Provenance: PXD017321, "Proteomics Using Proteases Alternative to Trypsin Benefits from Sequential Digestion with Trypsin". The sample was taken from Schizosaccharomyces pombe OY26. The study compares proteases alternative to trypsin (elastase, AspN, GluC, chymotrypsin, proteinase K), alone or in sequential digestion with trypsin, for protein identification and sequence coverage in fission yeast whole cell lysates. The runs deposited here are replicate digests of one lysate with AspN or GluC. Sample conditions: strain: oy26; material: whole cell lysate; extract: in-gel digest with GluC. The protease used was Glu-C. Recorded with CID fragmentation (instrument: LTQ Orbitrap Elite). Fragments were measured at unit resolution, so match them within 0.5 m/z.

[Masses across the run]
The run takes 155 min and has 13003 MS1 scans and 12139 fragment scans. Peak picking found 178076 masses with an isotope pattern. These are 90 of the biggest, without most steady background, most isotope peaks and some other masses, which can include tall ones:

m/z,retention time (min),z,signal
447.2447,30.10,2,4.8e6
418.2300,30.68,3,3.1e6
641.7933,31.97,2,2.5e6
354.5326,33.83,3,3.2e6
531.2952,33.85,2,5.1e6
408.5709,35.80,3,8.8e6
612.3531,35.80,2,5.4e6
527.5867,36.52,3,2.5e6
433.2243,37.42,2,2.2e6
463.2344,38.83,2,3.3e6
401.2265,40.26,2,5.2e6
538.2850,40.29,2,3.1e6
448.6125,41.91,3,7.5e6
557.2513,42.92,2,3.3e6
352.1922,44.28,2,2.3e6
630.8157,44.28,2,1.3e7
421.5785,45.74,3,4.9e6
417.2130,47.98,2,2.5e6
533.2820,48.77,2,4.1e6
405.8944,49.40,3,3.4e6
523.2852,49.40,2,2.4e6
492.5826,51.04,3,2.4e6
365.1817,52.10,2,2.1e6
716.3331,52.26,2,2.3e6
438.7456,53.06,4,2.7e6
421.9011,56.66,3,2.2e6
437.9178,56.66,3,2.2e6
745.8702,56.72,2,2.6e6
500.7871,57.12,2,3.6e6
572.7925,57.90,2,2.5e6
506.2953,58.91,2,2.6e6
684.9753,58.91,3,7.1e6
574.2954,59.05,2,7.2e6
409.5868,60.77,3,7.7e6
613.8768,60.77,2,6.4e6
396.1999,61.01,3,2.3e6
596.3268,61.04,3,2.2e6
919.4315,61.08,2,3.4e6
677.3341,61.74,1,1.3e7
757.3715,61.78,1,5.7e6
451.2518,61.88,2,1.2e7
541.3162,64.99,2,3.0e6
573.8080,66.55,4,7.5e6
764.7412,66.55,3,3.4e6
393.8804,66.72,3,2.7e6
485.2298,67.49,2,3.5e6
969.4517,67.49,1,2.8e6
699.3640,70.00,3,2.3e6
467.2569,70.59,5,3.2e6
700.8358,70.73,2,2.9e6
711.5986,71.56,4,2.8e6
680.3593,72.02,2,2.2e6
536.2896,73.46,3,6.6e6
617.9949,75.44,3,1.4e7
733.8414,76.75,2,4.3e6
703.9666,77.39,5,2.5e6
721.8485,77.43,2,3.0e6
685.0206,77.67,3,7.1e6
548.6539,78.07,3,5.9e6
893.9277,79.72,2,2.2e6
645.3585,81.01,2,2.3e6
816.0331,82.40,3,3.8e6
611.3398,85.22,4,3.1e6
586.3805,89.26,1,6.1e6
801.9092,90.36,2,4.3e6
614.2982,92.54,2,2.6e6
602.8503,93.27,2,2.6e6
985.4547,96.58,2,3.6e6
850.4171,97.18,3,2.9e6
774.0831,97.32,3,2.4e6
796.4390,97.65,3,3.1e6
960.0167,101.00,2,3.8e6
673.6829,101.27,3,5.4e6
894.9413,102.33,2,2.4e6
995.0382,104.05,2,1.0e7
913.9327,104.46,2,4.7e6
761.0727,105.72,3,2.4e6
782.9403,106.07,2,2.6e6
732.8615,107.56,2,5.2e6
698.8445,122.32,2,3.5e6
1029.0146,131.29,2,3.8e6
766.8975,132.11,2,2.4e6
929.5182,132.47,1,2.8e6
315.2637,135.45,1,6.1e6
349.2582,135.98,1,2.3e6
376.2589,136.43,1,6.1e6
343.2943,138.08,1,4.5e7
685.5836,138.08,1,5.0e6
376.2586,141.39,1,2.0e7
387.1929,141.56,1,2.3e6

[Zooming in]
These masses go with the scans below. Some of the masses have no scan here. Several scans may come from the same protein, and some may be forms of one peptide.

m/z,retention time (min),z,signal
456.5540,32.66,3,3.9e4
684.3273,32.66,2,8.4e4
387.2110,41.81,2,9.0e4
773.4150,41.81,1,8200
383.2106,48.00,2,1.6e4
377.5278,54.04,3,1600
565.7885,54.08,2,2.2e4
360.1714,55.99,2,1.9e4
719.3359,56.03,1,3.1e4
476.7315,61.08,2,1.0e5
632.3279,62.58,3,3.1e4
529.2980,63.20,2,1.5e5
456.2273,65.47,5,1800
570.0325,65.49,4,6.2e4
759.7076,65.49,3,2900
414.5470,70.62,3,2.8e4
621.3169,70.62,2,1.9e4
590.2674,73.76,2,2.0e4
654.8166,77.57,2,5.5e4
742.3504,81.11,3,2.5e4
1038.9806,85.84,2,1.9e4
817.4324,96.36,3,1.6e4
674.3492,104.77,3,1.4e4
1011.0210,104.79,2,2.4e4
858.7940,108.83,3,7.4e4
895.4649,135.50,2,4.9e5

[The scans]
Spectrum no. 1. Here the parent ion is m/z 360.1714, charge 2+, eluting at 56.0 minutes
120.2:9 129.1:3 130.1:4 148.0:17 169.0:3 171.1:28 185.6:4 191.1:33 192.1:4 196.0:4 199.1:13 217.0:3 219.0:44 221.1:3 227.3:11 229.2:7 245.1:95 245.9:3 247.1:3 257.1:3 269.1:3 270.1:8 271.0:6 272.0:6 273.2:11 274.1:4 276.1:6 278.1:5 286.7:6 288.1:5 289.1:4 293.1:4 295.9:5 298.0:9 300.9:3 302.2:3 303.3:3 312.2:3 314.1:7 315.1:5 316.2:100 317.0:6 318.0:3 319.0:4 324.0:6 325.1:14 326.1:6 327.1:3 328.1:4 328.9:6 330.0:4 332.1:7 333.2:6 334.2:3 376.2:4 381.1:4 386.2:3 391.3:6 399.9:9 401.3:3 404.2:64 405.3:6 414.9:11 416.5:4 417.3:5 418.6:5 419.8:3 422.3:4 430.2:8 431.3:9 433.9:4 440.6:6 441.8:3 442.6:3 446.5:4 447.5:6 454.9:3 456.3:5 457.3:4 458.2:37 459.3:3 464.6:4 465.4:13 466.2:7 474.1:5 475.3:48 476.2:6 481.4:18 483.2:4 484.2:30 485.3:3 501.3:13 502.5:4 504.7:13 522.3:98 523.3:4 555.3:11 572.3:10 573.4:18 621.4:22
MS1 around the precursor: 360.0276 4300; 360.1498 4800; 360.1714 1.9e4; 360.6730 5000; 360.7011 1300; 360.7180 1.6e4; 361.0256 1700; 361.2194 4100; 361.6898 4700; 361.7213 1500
Match: AFGQAPE (almost certain)
Fragment ions:
- y1, 148.0
- y2, 245.1
- y3, 316.2
- y5, 501.3
- b2, 219.0
- b3, 276.1
- b4, 404.2
- b5, 475.3
- b6, 572.3
- y5-H2O, 483.2
- b4-H2O, 386.2
- b5-NH3, 458.2
- b6-NH3, 555.3
- a2, 191.1
- F immonium, 120.2
- b4 isotope, 405.3
- b5-NH3 isotope, 459.3
- b5 isotope, 476.2

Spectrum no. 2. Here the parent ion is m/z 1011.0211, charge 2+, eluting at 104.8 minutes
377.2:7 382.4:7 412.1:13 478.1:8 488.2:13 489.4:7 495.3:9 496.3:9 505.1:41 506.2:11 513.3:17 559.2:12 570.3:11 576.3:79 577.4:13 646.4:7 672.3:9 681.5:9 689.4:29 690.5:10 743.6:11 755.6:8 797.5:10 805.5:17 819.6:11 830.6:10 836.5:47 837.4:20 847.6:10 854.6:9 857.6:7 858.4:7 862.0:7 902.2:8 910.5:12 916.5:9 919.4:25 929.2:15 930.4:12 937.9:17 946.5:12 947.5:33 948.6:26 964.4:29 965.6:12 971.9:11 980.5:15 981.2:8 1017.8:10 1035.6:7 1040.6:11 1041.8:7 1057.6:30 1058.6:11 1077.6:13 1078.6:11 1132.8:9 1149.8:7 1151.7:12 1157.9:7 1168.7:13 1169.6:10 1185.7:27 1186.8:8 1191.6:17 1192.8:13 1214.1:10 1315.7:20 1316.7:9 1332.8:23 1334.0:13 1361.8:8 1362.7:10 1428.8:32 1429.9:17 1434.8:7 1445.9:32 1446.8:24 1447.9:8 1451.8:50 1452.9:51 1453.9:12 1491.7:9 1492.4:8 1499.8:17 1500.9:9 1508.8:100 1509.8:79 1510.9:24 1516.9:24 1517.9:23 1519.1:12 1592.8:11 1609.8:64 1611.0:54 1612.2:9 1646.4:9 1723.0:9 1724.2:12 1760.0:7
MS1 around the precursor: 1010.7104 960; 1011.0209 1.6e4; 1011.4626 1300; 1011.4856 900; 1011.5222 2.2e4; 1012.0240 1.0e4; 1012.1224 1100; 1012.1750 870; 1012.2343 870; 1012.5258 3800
Match: ALNITGPYNIQFIAKDNE (almost certain)
Fragment ions:
- y3, 377.2
- y4, 505.1
- y5, 576.3
- y6, 689.4
- y7, 836.5
- y8, 964.4
- y9, 1077.6
- y10, 1191.6
- y12, 1451.8
- y13, 1508.8
- y14, 1609.8
- y14++, 805.5
- y15, 1723.0
- y15++, 862.0
- b5, 513.3
- b6, 570.3
- b8, 830.6
- b10, 1057.6
- b11, 1185.7
- b12, 1332.8
- b13, 1445.9
- b14, 1516.9
- b16, 1760.0
- y4-NH3, 488.2
- y8-H2O, 946.5
- y8-NH3, 947.5
- y12-NH3, 1434.8
- b5-H2O, 495.3
- b5-NH3, 496.3
- b10-NH3, 1040.6
- b11-NH3, 1168.7
- b12-NH3, 1315.7
- b13-NH3, 1428.8
- b14-NH3, 1499.8
- y4 isotope, 506.2
- y5 isotope, 577.4
- y6 isotope, 690.5
- y7 isotope, 837.4
- y8 isotope, 965.6
- b10-NH3 isotope, 1041.8
- b10 isotope, 1058.6
- y9 isotope, 1078.6
- b11-NH3 isotope, 1169.6
- b11 isotope, 1186.8
- y10 isotope, 1192.8
- b12-NH3 isotope, 1316.7
- b12 isotope, 1334.0
- b13-NH3 isotope, 1429.9
- b13 isotope, 1446.8
- y12 isotope, 1452.9
- b14-NH3 isotope, 1500.9
- y13 isotope, 1509.8
- b14 isotope, 1517.9
- y14 isotope, 1611.0

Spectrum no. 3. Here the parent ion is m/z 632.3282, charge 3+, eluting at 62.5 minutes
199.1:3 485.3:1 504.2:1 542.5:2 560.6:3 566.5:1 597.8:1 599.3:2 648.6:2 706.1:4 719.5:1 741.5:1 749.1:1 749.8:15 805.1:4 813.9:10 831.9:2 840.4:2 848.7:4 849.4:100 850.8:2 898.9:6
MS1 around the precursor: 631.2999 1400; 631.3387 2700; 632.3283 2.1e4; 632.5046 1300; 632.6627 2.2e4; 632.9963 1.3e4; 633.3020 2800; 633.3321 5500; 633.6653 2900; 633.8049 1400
Match: VVAQSDVLYC(cam)TRVQKE (almost certain)
Fragment ions:
- y8++, 542.5
- y11++, 706.1
- y12++, 749.8
- y13++, 813.9
- y14++, 849.4
- y15++, 898.9
- b2, 199.1

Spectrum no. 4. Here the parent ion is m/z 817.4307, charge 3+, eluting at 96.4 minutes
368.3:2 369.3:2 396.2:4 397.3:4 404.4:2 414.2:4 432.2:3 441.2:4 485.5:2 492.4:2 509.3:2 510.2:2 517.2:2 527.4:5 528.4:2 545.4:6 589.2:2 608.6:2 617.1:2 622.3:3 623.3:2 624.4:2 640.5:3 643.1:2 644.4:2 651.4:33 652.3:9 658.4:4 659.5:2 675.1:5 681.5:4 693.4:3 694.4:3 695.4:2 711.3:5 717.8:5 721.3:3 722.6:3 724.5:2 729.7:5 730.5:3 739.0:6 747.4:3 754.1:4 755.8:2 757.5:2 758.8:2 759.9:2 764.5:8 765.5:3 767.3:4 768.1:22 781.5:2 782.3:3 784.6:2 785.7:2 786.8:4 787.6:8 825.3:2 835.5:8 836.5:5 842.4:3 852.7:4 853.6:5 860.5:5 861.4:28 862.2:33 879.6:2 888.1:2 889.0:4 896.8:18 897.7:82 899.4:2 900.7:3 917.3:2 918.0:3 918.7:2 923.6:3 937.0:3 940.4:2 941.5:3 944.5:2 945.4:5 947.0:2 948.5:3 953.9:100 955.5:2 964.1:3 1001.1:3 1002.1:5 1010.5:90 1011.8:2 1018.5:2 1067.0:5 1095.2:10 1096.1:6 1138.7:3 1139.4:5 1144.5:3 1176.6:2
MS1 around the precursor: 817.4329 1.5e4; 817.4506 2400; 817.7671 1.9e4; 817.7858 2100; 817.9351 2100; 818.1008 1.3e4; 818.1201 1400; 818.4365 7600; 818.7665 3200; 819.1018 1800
Match: SSSGIIIAMGGQTANNIALPLHRE (almost certain)
Fragment ions:
- y3, 441.2
- y5, 651.4
- y6, 764.5
- y7, 835.5
- y8, 948.5
- y10, 1176.6
- y16++, 861.4
- y17++, 896.8
- y18++, 953.9
- y19++, 1010.5
- y21++, 1095.2
- b5, 432.2
- b6, 545.4
- b7, 658.4
- b9, 860.5
- y15-NH3++, 787.6
- b9-H2O, 842.4
- y5 isotope, 652.3
- y6 isotope, 765.5
- y7 isotope, 836.5

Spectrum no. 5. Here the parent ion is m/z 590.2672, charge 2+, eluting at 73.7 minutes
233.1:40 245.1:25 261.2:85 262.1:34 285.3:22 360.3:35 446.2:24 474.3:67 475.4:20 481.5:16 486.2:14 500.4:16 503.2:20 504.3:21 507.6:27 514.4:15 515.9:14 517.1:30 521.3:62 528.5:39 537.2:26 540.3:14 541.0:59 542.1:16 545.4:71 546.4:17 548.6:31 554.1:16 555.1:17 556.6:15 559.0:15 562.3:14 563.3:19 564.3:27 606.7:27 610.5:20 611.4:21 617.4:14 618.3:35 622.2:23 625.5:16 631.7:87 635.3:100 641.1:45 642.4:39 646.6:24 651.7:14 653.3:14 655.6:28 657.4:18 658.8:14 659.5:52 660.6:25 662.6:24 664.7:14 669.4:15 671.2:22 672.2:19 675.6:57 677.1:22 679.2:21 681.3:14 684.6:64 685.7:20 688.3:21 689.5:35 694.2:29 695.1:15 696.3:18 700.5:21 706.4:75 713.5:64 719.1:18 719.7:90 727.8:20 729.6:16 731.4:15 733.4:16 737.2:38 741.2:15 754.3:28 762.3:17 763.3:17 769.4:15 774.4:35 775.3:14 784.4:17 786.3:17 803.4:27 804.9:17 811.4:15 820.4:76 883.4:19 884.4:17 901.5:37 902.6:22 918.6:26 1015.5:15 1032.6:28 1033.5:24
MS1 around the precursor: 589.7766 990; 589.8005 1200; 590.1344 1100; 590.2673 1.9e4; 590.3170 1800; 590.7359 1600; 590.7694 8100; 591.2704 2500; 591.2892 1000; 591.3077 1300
Match: LFVNANDGSNE (almost certain)
Fragment ions:
- y5, 521.3
- y6, 635.3
- y7, 706.4
- y8, 820.4
- b2, 261.2
- b3, 360.3
- b4, 474.3
- b5, 545.4
- b6, 659.5
- b7, 774.4
- b9, 918.6
- b10, 1032.6
- y2-NH3, 245.1
- y5-H2O, 503.2
- y7-H2O, 688.3
- y8-NH3, 803.4
- b10-NH3, 1015.5
- a2, 233.1
- b4 isotope, 475.4
- b5 isotope, 546.4
- b6 isotope, 660.6
- b7 isotope, 775.3

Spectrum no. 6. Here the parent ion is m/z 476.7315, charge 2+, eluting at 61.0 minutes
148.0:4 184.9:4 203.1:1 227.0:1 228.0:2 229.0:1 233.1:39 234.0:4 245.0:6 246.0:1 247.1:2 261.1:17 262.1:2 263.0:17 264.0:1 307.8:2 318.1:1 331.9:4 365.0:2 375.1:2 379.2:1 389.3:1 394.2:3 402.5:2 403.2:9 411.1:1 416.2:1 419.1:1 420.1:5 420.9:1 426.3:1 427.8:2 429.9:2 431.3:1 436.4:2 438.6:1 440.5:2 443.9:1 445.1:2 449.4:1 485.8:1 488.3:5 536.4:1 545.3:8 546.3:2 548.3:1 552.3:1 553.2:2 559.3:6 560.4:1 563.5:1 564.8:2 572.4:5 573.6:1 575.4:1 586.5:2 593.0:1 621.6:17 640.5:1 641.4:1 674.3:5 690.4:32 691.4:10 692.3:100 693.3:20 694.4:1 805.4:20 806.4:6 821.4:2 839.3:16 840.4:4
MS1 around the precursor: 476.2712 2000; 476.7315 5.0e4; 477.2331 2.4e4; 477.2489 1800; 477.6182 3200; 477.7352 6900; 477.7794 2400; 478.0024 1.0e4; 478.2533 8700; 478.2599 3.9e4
Match: LFARAMDE (almost certain)
Fragment ions:
- y1, 148.0
- y2, 263.0
- y6, 692.3
- y7, 839.3
- y7++, 420.1
- b2, 261.1
- b4, 488.3
- b5, 559.3
- b6, 690.4
- b7, 805.4
- b7++, 403.2
- y2-H2O, 245.0
- y6-H2O, 674.3
- y7-H2O, 821.4
- a2, 233.1
- b5 isotope, 560.4
- b6 isotope, 691.4
- y6 isotope, 693.3
- b7 isotope, 806.4
- y7 isotope, 840.4

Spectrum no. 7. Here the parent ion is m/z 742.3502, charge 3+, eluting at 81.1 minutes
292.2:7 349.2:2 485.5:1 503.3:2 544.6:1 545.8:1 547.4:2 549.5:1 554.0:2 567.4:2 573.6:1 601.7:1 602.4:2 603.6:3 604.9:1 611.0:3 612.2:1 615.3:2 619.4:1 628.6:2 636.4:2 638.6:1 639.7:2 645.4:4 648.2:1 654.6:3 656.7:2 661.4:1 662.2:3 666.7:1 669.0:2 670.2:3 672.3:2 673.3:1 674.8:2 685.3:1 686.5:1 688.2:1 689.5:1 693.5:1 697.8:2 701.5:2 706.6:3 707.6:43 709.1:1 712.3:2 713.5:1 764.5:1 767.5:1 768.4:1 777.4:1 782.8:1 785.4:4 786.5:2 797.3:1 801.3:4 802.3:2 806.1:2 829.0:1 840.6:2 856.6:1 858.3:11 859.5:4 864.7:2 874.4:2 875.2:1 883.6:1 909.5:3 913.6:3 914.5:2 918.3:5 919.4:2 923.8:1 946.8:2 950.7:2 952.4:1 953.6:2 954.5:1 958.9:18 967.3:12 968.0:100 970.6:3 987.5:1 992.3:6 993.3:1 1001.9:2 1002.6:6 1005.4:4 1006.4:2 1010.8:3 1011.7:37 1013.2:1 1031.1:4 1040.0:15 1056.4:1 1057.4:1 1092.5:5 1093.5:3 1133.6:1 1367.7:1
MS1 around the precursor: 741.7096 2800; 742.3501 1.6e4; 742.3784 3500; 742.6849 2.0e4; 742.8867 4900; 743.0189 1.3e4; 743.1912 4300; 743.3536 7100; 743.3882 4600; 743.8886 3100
Match: LEDKSVLQGYSFGADHSVSGE (almost certain)
Fragment ions:
- y3, 292.2
- y8, 801.3
- y9, 858.3
- y10, 1005.4
- y10++, 503.3
- y11, 1092.5
- y13++, 656.7
- y19++, 992.3
- b7, 785.4
- b8, 913.6
- b9, 970.6
- b10++, 567.4
- b11++, 611.0
- b18++, 967.3
- b20++, 1040.0
- b18-NH3++ or b18-H2O++, 958.9
- b7 isotope, 786.5
- y8 isotope, 802.3
- y9 isotope, 859.5
- b8 isotope, 914.5
- y10 isotope, 1006.4
- y11 isotope, 1093.5

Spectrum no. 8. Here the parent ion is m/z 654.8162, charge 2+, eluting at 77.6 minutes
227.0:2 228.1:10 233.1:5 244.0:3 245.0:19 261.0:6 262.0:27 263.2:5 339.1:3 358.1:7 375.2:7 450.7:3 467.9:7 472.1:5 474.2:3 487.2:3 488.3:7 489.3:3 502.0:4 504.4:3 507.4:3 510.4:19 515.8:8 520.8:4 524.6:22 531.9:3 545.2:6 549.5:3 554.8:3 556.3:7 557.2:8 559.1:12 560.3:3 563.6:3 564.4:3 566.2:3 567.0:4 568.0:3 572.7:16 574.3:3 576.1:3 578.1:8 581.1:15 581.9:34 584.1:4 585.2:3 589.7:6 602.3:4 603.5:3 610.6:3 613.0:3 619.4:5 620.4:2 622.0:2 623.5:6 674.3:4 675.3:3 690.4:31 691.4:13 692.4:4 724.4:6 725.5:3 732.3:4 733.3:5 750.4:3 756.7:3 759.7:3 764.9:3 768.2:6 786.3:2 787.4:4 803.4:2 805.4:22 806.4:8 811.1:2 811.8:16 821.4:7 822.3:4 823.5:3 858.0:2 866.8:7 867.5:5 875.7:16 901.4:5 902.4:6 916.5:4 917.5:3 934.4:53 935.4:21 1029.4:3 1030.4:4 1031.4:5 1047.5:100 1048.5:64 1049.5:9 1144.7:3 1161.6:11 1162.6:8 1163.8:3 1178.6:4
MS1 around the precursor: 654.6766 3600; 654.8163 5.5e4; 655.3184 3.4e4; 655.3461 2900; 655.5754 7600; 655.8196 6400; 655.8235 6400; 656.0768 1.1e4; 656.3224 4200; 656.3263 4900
Against scan 6, the neutral mass is about 356.17 Da heavier. Shared peaks include that scan's b4, b6 and b7. Moved by the same mass: scan 6's y1 to 504.4 (y4 here), y6 to 1048.5 (y9 here).
Match: LFARAMDEINE (almost certain)
Fragment ions:
- y2, 262.0
- y3, 375.2
- y4, 504.4
- y7, 821.4
- y9, 1048.5
- b4, 488.3
- b6, 690.4
- b7, 805.4
- b8, 934.4
- b9, 1047.5
- b10, 1161.6
- y2-NH3, 245.0
- y6-H2O, 732.3
- y6-NH3, 733.3
- y7-H2O, 803.4
- y9-NH3, 1031.4
- b7-H2O, 787.4
- b8-H2O, 916.5
- b9-H2O, 1029.4
- a2, 233.1
- y9++ or b9++, 524.6
- b6 isotope, 691.4
- b7 isotope, 806.4
- y7 isotope, 822.3
- b8 isotope, 935.4
- y9 isotope, 1049.5
- b10 isotope, 1162.6

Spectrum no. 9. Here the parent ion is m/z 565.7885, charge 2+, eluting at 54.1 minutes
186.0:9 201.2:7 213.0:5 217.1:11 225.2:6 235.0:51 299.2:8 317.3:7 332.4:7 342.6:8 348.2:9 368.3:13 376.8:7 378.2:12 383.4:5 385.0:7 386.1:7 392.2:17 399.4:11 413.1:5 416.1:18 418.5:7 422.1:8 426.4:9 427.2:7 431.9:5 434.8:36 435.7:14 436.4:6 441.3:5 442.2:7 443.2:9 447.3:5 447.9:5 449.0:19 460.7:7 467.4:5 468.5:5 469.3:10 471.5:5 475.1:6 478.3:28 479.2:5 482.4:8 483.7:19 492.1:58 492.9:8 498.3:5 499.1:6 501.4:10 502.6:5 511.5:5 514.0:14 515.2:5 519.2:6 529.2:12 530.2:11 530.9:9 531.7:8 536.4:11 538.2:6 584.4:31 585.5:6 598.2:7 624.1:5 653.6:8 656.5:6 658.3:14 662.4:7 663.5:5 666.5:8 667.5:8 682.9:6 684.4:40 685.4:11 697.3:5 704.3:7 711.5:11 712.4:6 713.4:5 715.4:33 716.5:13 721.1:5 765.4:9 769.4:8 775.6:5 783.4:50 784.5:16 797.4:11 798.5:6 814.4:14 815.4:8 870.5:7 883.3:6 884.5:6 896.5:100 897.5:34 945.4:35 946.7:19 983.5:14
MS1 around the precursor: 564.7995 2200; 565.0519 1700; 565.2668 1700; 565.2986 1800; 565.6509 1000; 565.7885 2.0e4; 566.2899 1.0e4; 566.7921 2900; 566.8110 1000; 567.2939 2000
Match: GKMVMHVISE (almost certain)
Fragment ions:
- y2, 235.0
- y3, 348.2
- y4, 447.3
- y5, 584.4
- y6, 715.4
- y7, 814.4
- y8, 945.4
- b2, 186.0
- b3, 317.3
- b4, 416.1
- b6, 684.4
- b7, 783.4
- b7++, 392.2
- b8, 896.5
- b9, 983.5
- y6-H2O, 697.3
- b5-H2O, 529.2
- b7-H2O, 765.4
- a5, 519.2
- y5 isotope, 585.5
- b6 isotope, 685.4
- y6 isotope, 716.5
- b7 isotope, 784.5
- y7 isotope, 815.4
- b8 isotope, 897.5

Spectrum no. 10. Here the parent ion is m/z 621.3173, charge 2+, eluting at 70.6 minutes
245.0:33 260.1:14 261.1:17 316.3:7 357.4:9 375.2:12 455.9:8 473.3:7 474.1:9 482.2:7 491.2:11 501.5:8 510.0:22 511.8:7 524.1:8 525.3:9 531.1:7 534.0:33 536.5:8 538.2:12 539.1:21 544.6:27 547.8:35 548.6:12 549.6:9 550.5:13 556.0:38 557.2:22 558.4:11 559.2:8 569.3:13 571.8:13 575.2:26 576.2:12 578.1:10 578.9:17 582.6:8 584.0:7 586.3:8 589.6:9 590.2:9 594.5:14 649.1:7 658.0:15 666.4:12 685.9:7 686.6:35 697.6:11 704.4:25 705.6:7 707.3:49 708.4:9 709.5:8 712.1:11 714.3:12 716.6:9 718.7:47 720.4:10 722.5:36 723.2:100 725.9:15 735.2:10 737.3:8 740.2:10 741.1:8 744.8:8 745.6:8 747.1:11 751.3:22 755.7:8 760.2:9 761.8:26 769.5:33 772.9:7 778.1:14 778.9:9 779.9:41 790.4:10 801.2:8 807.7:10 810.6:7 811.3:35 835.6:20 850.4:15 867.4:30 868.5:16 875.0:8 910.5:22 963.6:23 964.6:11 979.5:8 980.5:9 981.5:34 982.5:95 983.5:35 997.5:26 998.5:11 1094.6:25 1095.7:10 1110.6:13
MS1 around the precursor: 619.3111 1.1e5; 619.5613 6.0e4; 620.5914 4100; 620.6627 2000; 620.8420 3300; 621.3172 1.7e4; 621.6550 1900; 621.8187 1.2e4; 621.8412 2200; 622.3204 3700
Match: MKDYKLMALE (almost certain)
Fragment ions:
- y2, 261.1
- y6, 704.4
- y7, 867.4
- y8, 982.5
- y9, 1110.6
- y9++, 556.0
- b2, 260.1
- b3, 375.2
- b4, 538.2
- b5, 666.4
- b7, 910.5
- b8, 981.5
- b9, 1094.6
- b9++, 547.8
- y7-NH3, 850.4
- y7 isotope, 868.5
- y8 isotope, 983.5
- b9 isotope, 1095.7

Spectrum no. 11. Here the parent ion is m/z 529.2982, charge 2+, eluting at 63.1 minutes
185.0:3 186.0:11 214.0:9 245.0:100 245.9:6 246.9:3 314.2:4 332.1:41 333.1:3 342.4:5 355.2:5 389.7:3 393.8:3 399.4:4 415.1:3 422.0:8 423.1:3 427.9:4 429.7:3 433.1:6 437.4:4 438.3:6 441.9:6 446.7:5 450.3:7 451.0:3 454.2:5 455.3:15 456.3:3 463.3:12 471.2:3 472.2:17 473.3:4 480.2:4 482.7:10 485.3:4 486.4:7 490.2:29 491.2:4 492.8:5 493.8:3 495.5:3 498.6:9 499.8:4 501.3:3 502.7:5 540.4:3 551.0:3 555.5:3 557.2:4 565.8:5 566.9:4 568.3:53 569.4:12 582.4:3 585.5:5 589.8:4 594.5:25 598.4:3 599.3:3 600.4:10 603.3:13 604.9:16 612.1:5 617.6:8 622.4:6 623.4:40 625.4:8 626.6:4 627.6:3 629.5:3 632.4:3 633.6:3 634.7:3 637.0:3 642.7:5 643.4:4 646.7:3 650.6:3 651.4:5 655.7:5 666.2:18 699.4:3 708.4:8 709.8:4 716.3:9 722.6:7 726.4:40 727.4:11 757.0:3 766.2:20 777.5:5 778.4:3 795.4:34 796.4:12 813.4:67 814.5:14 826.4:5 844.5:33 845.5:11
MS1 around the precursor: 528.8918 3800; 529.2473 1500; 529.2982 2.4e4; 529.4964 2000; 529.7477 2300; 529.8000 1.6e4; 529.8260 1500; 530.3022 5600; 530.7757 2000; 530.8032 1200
Match: NVKILGTSPE (almost certain)
Fragment ions:
- y2, 245.0
- y3, 332.1
- y4, 433.1
- y5, 490.2
- y6, 603.3
- y7, 716.3
- y8, 844.5
- b2, 214.0
- b4, 455.3
- b5, 568.3
- b6, 625.4
- b7, 726.4
- b8, 813.4
- b4-NH3, 438.3
- b7-H2O, 708.4
- b8-H2O, 795.4
- a2, 186.0
- a3, 314.2
- y5-H2O or y9++, 472.2
- b4 isotope, 456.3
- y5 isotope, 491.2
- b5 isotope, 569.4
- b6 isotope, 626.6
- b7 isotope, 727.4
- b8-H2O isotope, 796.4
- b8 isotope, 814.5
- y8 isotope, 845.5

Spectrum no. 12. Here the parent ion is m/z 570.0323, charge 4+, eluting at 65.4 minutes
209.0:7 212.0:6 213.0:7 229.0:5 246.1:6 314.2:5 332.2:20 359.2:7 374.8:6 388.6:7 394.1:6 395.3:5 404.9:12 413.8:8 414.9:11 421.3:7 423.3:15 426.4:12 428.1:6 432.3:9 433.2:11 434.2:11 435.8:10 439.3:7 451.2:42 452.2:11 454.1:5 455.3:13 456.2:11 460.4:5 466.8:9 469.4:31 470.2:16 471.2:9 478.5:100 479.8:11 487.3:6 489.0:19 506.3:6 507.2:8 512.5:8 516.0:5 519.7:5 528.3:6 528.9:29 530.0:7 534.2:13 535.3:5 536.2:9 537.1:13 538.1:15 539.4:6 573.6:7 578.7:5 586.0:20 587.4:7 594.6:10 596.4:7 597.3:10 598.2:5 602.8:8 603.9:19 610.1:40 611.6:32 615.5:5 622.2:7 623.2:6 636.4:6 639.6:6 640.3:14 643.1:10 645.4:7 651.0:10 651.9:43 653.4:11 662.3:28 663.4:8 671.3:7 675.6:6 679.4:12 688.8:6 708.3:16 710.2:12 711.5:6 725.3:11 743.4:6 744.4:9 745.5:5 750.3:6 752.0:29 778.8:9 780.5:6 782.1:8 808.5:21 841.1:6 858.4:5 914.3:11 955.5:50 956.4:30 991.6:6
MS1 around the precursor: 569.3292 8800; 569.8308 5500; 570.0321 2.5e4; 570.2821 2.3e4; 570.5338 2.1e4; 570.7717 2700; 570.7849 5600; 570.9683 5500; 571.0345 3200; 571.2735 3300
Match: NKAHPDISLNMTPNFKPSHE (almost certain)
Fragment ions:
- y4, 469.4
- y5, 597.3
- y6, 744.4
- y7, 858.4
- y8, 955.5
- y8++, 478.5
- y9++, 528.9
- y10++, 594.6
- y12++, 708.3
- y16++, 914.3
- b3, 314.2
- b4, 451.2
- b6++, 332.2
- b8++, 432.3
- b9++, 489.0
- b11++, 611.6
- b12++, 662.3
- b4-H2O, 433.2
- b4 isotope, 452.2
- y6 isotope, 745.5
- y8 isotope, 956.4

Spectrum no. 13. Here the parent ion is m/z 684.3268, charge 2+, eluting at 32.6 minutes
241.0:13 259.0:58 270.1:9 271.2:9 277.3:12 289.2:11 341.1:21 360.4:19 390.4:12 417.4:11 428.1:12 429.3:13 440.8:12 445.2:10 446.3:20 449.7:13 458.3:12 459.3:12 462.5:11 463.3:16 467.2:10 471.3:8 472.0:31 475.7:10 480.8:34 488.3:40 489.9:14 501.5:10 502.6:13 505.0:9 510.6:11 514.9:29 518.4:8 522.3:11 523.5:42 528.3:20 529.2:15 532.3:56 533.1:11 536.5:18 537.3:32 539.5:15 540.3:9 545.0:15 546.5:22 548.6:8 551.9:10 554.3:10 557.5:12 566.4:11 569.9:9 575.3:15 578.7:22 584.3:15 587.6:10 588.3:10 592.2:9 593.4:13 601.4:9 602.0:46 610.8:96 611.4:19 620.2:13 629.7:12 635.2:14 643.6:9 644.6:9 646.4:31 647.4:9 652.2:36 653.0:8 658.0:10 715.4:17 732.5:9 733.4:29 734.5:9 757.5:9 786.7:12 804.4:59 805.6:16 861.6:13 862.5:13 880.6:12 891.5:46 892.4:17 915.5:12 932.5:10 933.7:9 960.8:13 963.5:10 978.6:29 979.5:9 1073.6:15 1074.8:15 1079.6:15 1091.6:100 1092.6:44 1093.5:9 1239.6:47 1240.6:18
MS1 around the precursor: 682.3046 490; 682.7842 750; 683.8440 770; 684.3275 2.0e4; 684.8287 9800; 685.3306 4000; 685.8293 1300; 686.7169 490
Match: KC(cam)AKSASASSIEE (almost certain)
Fragment ions:
- y2, 277.3
- y9, 880.6
- y10++, 505.0
- y11, 1079.6
- y12, 1239.6
- b2, 289.2
- b4, 488.3
- b5, 575.3
- b6, 646.4
- b7, 733.4
- b8, 804.4
- b9, 891.5
- b10, 978.6
- b11, 1091.6
- b12++, 610.8
- b4-NH3, 471.3
- b7-H2O, 715.4
- b6 isotope, 647.4
- b7 isotope, 734.5
- b8 isotope, 805.6
- b9 isotope, 892.4
- b10 isotope, 979.5
- b11 isotope, 1092.6
- y12 isotope, 1240.6

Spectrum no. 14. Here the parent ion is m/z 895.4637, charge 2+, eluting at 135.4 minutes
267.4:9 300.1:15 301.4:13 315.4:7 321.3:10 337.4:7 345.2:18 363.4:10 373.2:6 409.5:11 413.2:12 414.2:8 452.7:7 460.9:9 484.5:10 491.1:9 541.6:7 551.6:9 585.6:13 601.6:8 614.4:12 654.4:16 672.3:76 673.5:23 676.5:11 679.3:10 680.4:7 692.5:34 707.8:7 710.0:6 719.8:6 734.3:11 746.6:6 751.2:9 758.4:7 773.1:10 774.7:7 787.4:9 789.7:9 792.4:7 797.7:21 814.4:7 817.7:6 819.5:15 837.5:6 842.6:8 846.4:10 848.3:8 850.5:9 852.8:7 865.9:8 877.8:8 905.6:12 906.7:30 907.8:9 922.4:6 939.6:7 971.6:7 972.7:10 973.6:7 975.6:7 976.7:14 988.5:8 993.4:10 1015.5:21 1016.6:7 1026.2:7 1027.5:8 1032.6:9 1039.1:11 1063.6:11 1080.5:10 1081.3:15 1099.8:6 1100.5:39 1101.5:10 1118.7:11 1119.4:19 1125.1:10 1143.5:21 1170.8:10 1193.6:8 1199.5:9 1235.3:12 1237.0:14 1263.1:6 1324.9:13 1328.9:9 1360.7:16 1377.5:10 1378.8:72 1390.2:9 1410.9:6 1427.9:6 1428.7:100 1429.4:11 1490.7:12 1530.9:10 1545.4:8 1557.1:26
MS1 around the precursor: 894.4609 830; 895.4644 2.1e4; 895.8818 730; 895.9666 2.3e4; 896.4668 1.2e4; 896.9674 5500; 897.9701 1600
Match: (ac)-SGLLPSLSSSFPLVQSE (almost certain)
Fragment ions:
- y3, 363.4
- y6, 672.3
- y7, 819.5
- y8, 906.7
- y9, 993.4
- y10, 1080.5
- y11, 1193.6
- y13, 1377.5
- y14, 1490.7
- b3, 300.1
- b4, 413.2
- b8, 797.7
- b10, 971.6
- b11, 1118.7
- b13, 1328.9
- b14, 1427.9
- y3-H2O, 345.2
- y6-H2O, 654.4
- y9-H2O, 975.6
- y10-NH3, 1063.6
- y13-NH3, 1360.7
- b7-H2O, 692.5
- b11-H2O, 1100.5
- y6 isotope, 673.5
- y8 isotope, 907.8
- b11-H2O isotope, 1101.5

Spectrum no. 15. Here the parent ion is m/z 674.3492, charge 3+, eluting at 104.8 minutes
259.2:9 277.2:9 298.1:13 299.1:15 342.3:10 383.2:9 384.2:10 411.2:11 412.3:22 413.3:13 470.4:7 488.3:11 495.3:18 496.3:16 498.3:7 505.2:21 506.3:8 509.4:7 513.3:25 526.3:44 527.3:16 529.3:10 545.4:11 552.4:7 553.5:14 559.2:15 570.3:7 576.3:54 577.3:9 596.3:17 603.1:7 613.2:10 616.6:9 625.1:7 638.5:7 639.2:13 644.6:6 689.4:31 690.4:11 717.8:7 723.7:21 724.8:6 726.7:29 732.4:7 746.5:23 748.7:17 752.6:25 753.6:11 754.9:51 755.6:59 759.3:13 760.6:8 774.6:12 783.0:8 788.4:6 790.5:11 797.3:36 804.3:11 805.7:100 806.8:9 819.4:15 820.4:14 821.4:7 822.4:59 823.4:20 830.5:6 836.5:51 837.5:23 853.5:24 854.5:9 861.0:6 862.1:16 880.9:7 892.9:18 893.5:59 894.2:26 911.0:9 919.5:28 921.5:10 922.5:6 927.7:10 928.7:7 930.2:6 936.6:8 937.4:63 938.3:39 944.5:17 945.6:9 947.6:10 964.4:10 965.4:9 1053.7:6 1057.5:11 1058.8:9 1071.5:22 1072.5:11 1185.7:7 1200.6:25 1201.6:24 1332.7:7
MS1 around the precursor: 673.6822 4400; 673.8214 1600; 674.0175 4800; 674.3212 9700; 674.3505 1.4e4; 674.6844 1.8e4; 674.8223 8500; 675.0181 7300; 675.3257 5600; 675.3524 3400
The same neutral mass as scan 2, at another charge and at about the same time. Shared peaks include scan 2's b12, y4, y5, y6, y7, y8, y14++ and y15++.
Match: ALNITGPYNIQFIAKDNE (almost certain)
Fragment ions:
- y4, 505.2
- y5, 576.3
- y6, 689.4
- y7, 836.5
- y8, 964.4
- y10++, 596.3
- y12++, 726.7
- y13++, 754.9
- y14++, 805.7
- y15++, 862.1
- b4, 412.3
- b5, 513.3
- b6, 570.3
- b8, 830.5
- b9, 944.5
- b10, 1057.5
- b10++, 529.3
- b11, 1185.7
- b12, 1332.7
- b13++, 723.7
- b17++, 937.4
- y4-NH3, 488.3
- y7-NH3, 819.4
- b6-H2O, 552.4
- y4 isotope, 506.3
- y5 isotope, 577.3
- y6 isotope, 690.4
- y7 isotope, 837.5
- b9 isotope, 945.6

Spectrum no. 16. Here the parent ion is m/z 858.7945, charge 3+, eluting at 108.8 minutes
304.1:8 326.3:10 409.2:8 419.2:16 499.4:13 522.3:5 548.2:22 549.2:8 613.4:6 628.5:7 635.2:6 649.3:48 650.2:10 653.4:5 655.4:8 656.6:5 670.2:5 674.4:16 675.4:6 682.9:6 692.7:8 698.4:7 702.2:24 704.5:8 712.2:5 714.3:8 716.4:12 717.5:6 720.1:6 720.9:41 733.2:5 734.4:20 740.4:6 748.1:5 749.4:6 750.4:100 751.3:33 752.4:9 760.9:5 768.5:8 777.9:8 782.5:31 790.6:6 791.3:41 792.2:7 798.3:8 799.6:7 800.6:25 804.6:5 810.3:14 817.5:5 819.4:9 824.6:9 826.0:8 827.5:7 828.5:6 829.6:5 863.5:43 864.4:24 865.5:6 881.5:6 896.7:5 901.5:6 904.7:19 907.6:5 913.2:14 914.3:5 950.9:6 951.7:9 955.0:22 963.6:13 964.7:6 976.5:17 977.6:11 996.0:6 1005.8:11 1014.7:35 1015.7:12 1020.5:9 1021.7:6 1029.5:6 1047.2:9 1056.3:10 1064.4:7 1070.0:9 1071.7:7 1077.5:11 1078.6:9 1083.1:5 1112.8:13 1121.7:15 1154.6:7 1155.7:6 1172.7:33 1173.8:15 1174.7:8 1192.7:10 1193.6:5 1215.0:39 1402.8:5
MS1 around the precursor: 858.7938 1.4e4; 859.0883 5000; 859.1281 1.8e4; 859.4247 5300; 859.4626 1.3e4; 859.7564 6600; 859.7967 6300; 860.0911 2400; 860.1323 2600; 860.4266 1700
Match: FEQLGVKVLGTPIDTIITTEDRE (almost certain)
Fragment ions:
- y2, 304.1
- y3, 419.2
- y4, 548.2
- y5, 649.3
- y6, 750.4
- y7, 863.5
- y8, 976.5
- y9, 1077.5
- y10, 1192.7
- y11++, 653.4
- y12, 1402.8
- y12++, 702.2
- b6, 674.4
- b8, 901.5
- b10, 1071.7
- b11, 1172.7
- b14++, 749.4
- b17++, 913.2
- b18++, 963.6
- y4 isotope, 549.2
- y5 isotope, 650.2
- b6 isotope, 675.4
- y6 isotope, 751.3
- y7 isotope, 864.4
- y8 isotope, 977.6
- b11 isotope, 1173.8
- y10 isotope, 1193.6

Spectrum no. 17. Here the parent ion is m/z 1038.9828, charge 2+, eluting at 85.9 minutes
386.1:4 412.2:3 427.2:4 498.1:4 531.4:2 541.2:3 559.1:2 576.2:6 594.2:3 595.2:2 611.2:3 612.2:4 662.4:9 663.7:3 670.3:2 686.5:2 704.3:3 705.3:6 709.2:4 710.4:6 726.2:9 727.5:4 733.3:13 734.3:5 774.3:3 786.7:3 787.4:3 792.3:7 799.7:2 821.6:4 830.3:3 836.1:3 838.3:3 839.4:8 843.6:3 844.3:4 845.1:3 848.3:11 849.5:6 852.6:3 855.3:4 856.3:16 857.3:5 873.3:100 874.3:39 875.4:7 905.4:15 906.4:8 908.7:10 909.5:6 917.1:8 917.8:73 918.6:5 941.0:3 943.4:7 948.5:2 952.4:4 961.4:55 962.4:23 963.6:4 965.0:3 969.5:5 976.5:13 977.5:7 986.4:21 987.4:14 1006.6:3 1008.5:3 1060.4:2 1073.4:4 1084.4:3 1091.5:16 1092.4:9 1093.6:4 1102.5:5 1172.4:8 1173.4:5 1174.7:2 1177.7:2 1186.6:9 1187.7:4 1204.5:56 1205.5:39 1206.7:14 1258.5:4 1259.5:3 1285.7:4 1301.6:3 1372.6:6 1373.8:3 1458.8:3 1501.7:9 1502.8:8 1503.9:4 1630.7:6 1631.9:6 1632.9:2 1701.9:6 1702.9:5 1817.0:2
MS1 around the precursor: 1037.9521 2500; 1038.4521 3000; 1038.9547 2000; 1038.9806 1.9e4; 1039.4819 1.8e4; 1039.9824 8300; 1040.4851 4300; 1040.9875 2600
Match: SGVPC(cam)KYLADLPAEEANNE (almost certain)
Fragment ions:
- y5, 576.2
- y6, 705.3
- y8, 873.3
- y9, 986.4
- y11, 1172.4
- y16++, 917.8
- b7, 792.3
- b8, 905.4
- b9, 976.5
- b10, 1091.5
- b11, 1204.5
- b12, 1301.6
- b13, 1372.6
- b14, 1501.7
- b15, 1630.7
- b16, 1701.9
- y5-NH3, 559.1
- y8-H2O, 855.3
- y8-NH3, 856.3
- y10-NH3, 1084.4
- b6-H2O, 611.2
- b6-NH3, 612.2
- b7-H2O, 774.3
- b10-H2O, 1073.4
- b11-H2O, 1186.6
- a9, 948.5
- y8-NH3 isotope, 857.3
- y8 isotope, 874.3
- b8 isotope, 906.4
- b9 isotope, 977.5
- y9 isotope, 987.4
- b10 isotope, 1092.4
- y11 isotope, 1173.4
- b11-H2O isotope, 1187.7
- b11 isotope, 1205.5
- b14 isotope, 1502.8
- b15 isotope, 1631.9
- b16 isotope, 1702.9

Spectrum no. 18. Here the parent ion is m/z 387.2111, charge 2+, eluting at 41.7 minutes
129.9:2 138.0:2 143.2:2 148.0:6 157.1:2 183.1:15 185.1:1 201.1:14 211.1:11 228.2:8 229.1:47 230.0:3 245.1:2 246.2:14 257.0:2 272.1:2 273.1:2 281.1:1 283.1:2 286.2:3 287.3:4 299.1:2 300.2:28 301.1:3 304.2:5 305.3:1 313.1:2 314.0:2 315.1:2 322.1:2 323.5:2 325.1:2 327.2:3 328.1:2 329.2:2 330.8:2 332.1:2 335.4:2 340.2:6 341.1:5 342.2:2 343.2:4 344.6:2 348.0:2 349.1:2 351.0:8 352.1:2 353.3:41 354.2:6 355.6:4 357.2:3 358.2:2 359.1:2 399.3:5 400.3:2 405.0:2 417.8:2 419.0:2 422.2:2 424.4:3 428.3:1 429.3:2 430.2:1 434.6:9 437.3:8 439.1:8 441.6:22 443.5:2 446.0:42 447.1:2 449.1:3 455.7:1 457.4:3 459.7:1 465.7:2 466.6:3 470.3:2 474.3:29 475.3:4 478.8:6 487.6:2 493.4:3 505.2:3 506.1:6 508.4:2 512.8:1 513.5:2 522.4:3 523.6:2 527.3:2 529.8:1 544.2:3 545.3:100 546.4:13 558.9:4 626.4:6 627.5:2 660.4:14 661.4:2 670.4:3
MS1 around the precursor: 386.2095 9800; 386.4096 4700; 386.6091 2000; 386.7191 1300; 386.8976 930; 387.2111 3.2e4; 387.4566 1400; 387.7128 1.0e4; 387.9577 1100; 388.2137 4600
Match: LDAVARE (almost certain)
Fragment ions:
- y1, 148.0
- y2, 304.2
- y4, 474.3
- y5, 545.3
- y6, 660.4
- b2, 229.1
- b3, 300.2
- b4, 399.3
- b5, 470.3
- b6, 626.4
- y2-H2O, 286.2
- y3-H2O, 357.2
- b2-H2O, 211.1
- a2, 201.1
- b4 isotope, 400.3
- y4 isotope, 475.3
- y5 isotope, 546.4
- b6 isotope, 627.5
- y6 isotope, 661.4

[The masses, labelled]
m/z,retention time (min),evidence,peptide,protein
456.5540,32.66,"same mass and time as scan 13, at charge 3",KC(cam)AKSASASSIEE,ura1
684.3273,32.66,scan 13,KC(cam)AKSASASSIEE,ura1
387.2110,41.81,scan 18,LDAVARE,ura1
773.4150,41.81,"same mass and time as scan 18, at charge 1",LDAVARE,ura1
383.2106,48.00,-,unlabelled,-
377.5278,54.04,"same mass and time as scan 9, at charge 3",GKMVMHVISE,ura1
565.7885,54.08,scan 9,GKMVMHVISE,ura1
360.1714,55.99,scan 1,AFGQAPE,ura1
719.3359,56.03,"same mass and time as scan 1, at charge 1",AFGQAPE,ura1
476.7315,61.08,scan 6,LFARAMDE,ura1
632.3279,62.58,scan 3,VVAQSDVLYC(cam)TRVQKE,ura1
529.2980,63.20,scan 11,NVKILGTSPE,ura1
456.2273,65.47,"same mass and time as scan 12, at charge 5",NKAHPDISLNMTPNFKPSHE,ura1
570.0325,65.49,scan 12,NKAHPDISLNMTPNFKPSHE,ura1
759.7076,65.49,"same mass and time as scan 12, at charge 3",NKAHPDISLNMTPNFKPSHE,ura1
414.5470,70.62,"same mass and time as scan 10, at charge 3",MKDYKLMALE,ura1
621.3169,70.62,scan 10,MKDYKLMALE,ura1
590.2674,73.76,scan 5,LFVNANDGSNE,ura1
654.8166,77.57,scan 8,LFARAMDEINE,ura1
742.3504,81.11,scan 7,LEDKSVLQGYSFGADHSVSGE,ura1
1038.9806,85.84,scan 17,SGVPC(cam)KYLADLPAEEANNE,ura1
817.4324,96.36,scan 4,SSSGIIIAMGGQTANNIALPLHRE,ura1
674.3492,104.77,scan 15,ALNITGPYNIQFIAKDNE,ura1
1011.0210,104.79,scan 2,ALNITGPYNIQFIAKDNE,ura1
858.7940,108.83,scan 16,FEQLGVKVLGTPIDTIITTEDRE,ura1
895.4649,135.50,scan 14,(ac)-SGLLPSLSSSFPLVQSE,ura1

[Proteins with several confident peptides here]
- Scans 1, 2, 3, 4, 5, 6, 7, 8, 9, 10, 11, 12, 13, 14, 15, 16, 17 and 18: 17 peptides of Multifunctional protein ura1 (ura1, Q09794). These scans cover residues 2-18, 53-83, 397-407, 573-619, 1088-1121, 1218-1234, 1273-1290, 1437-1455, 1898-1924 and 2149-2164 of its 2244 residues.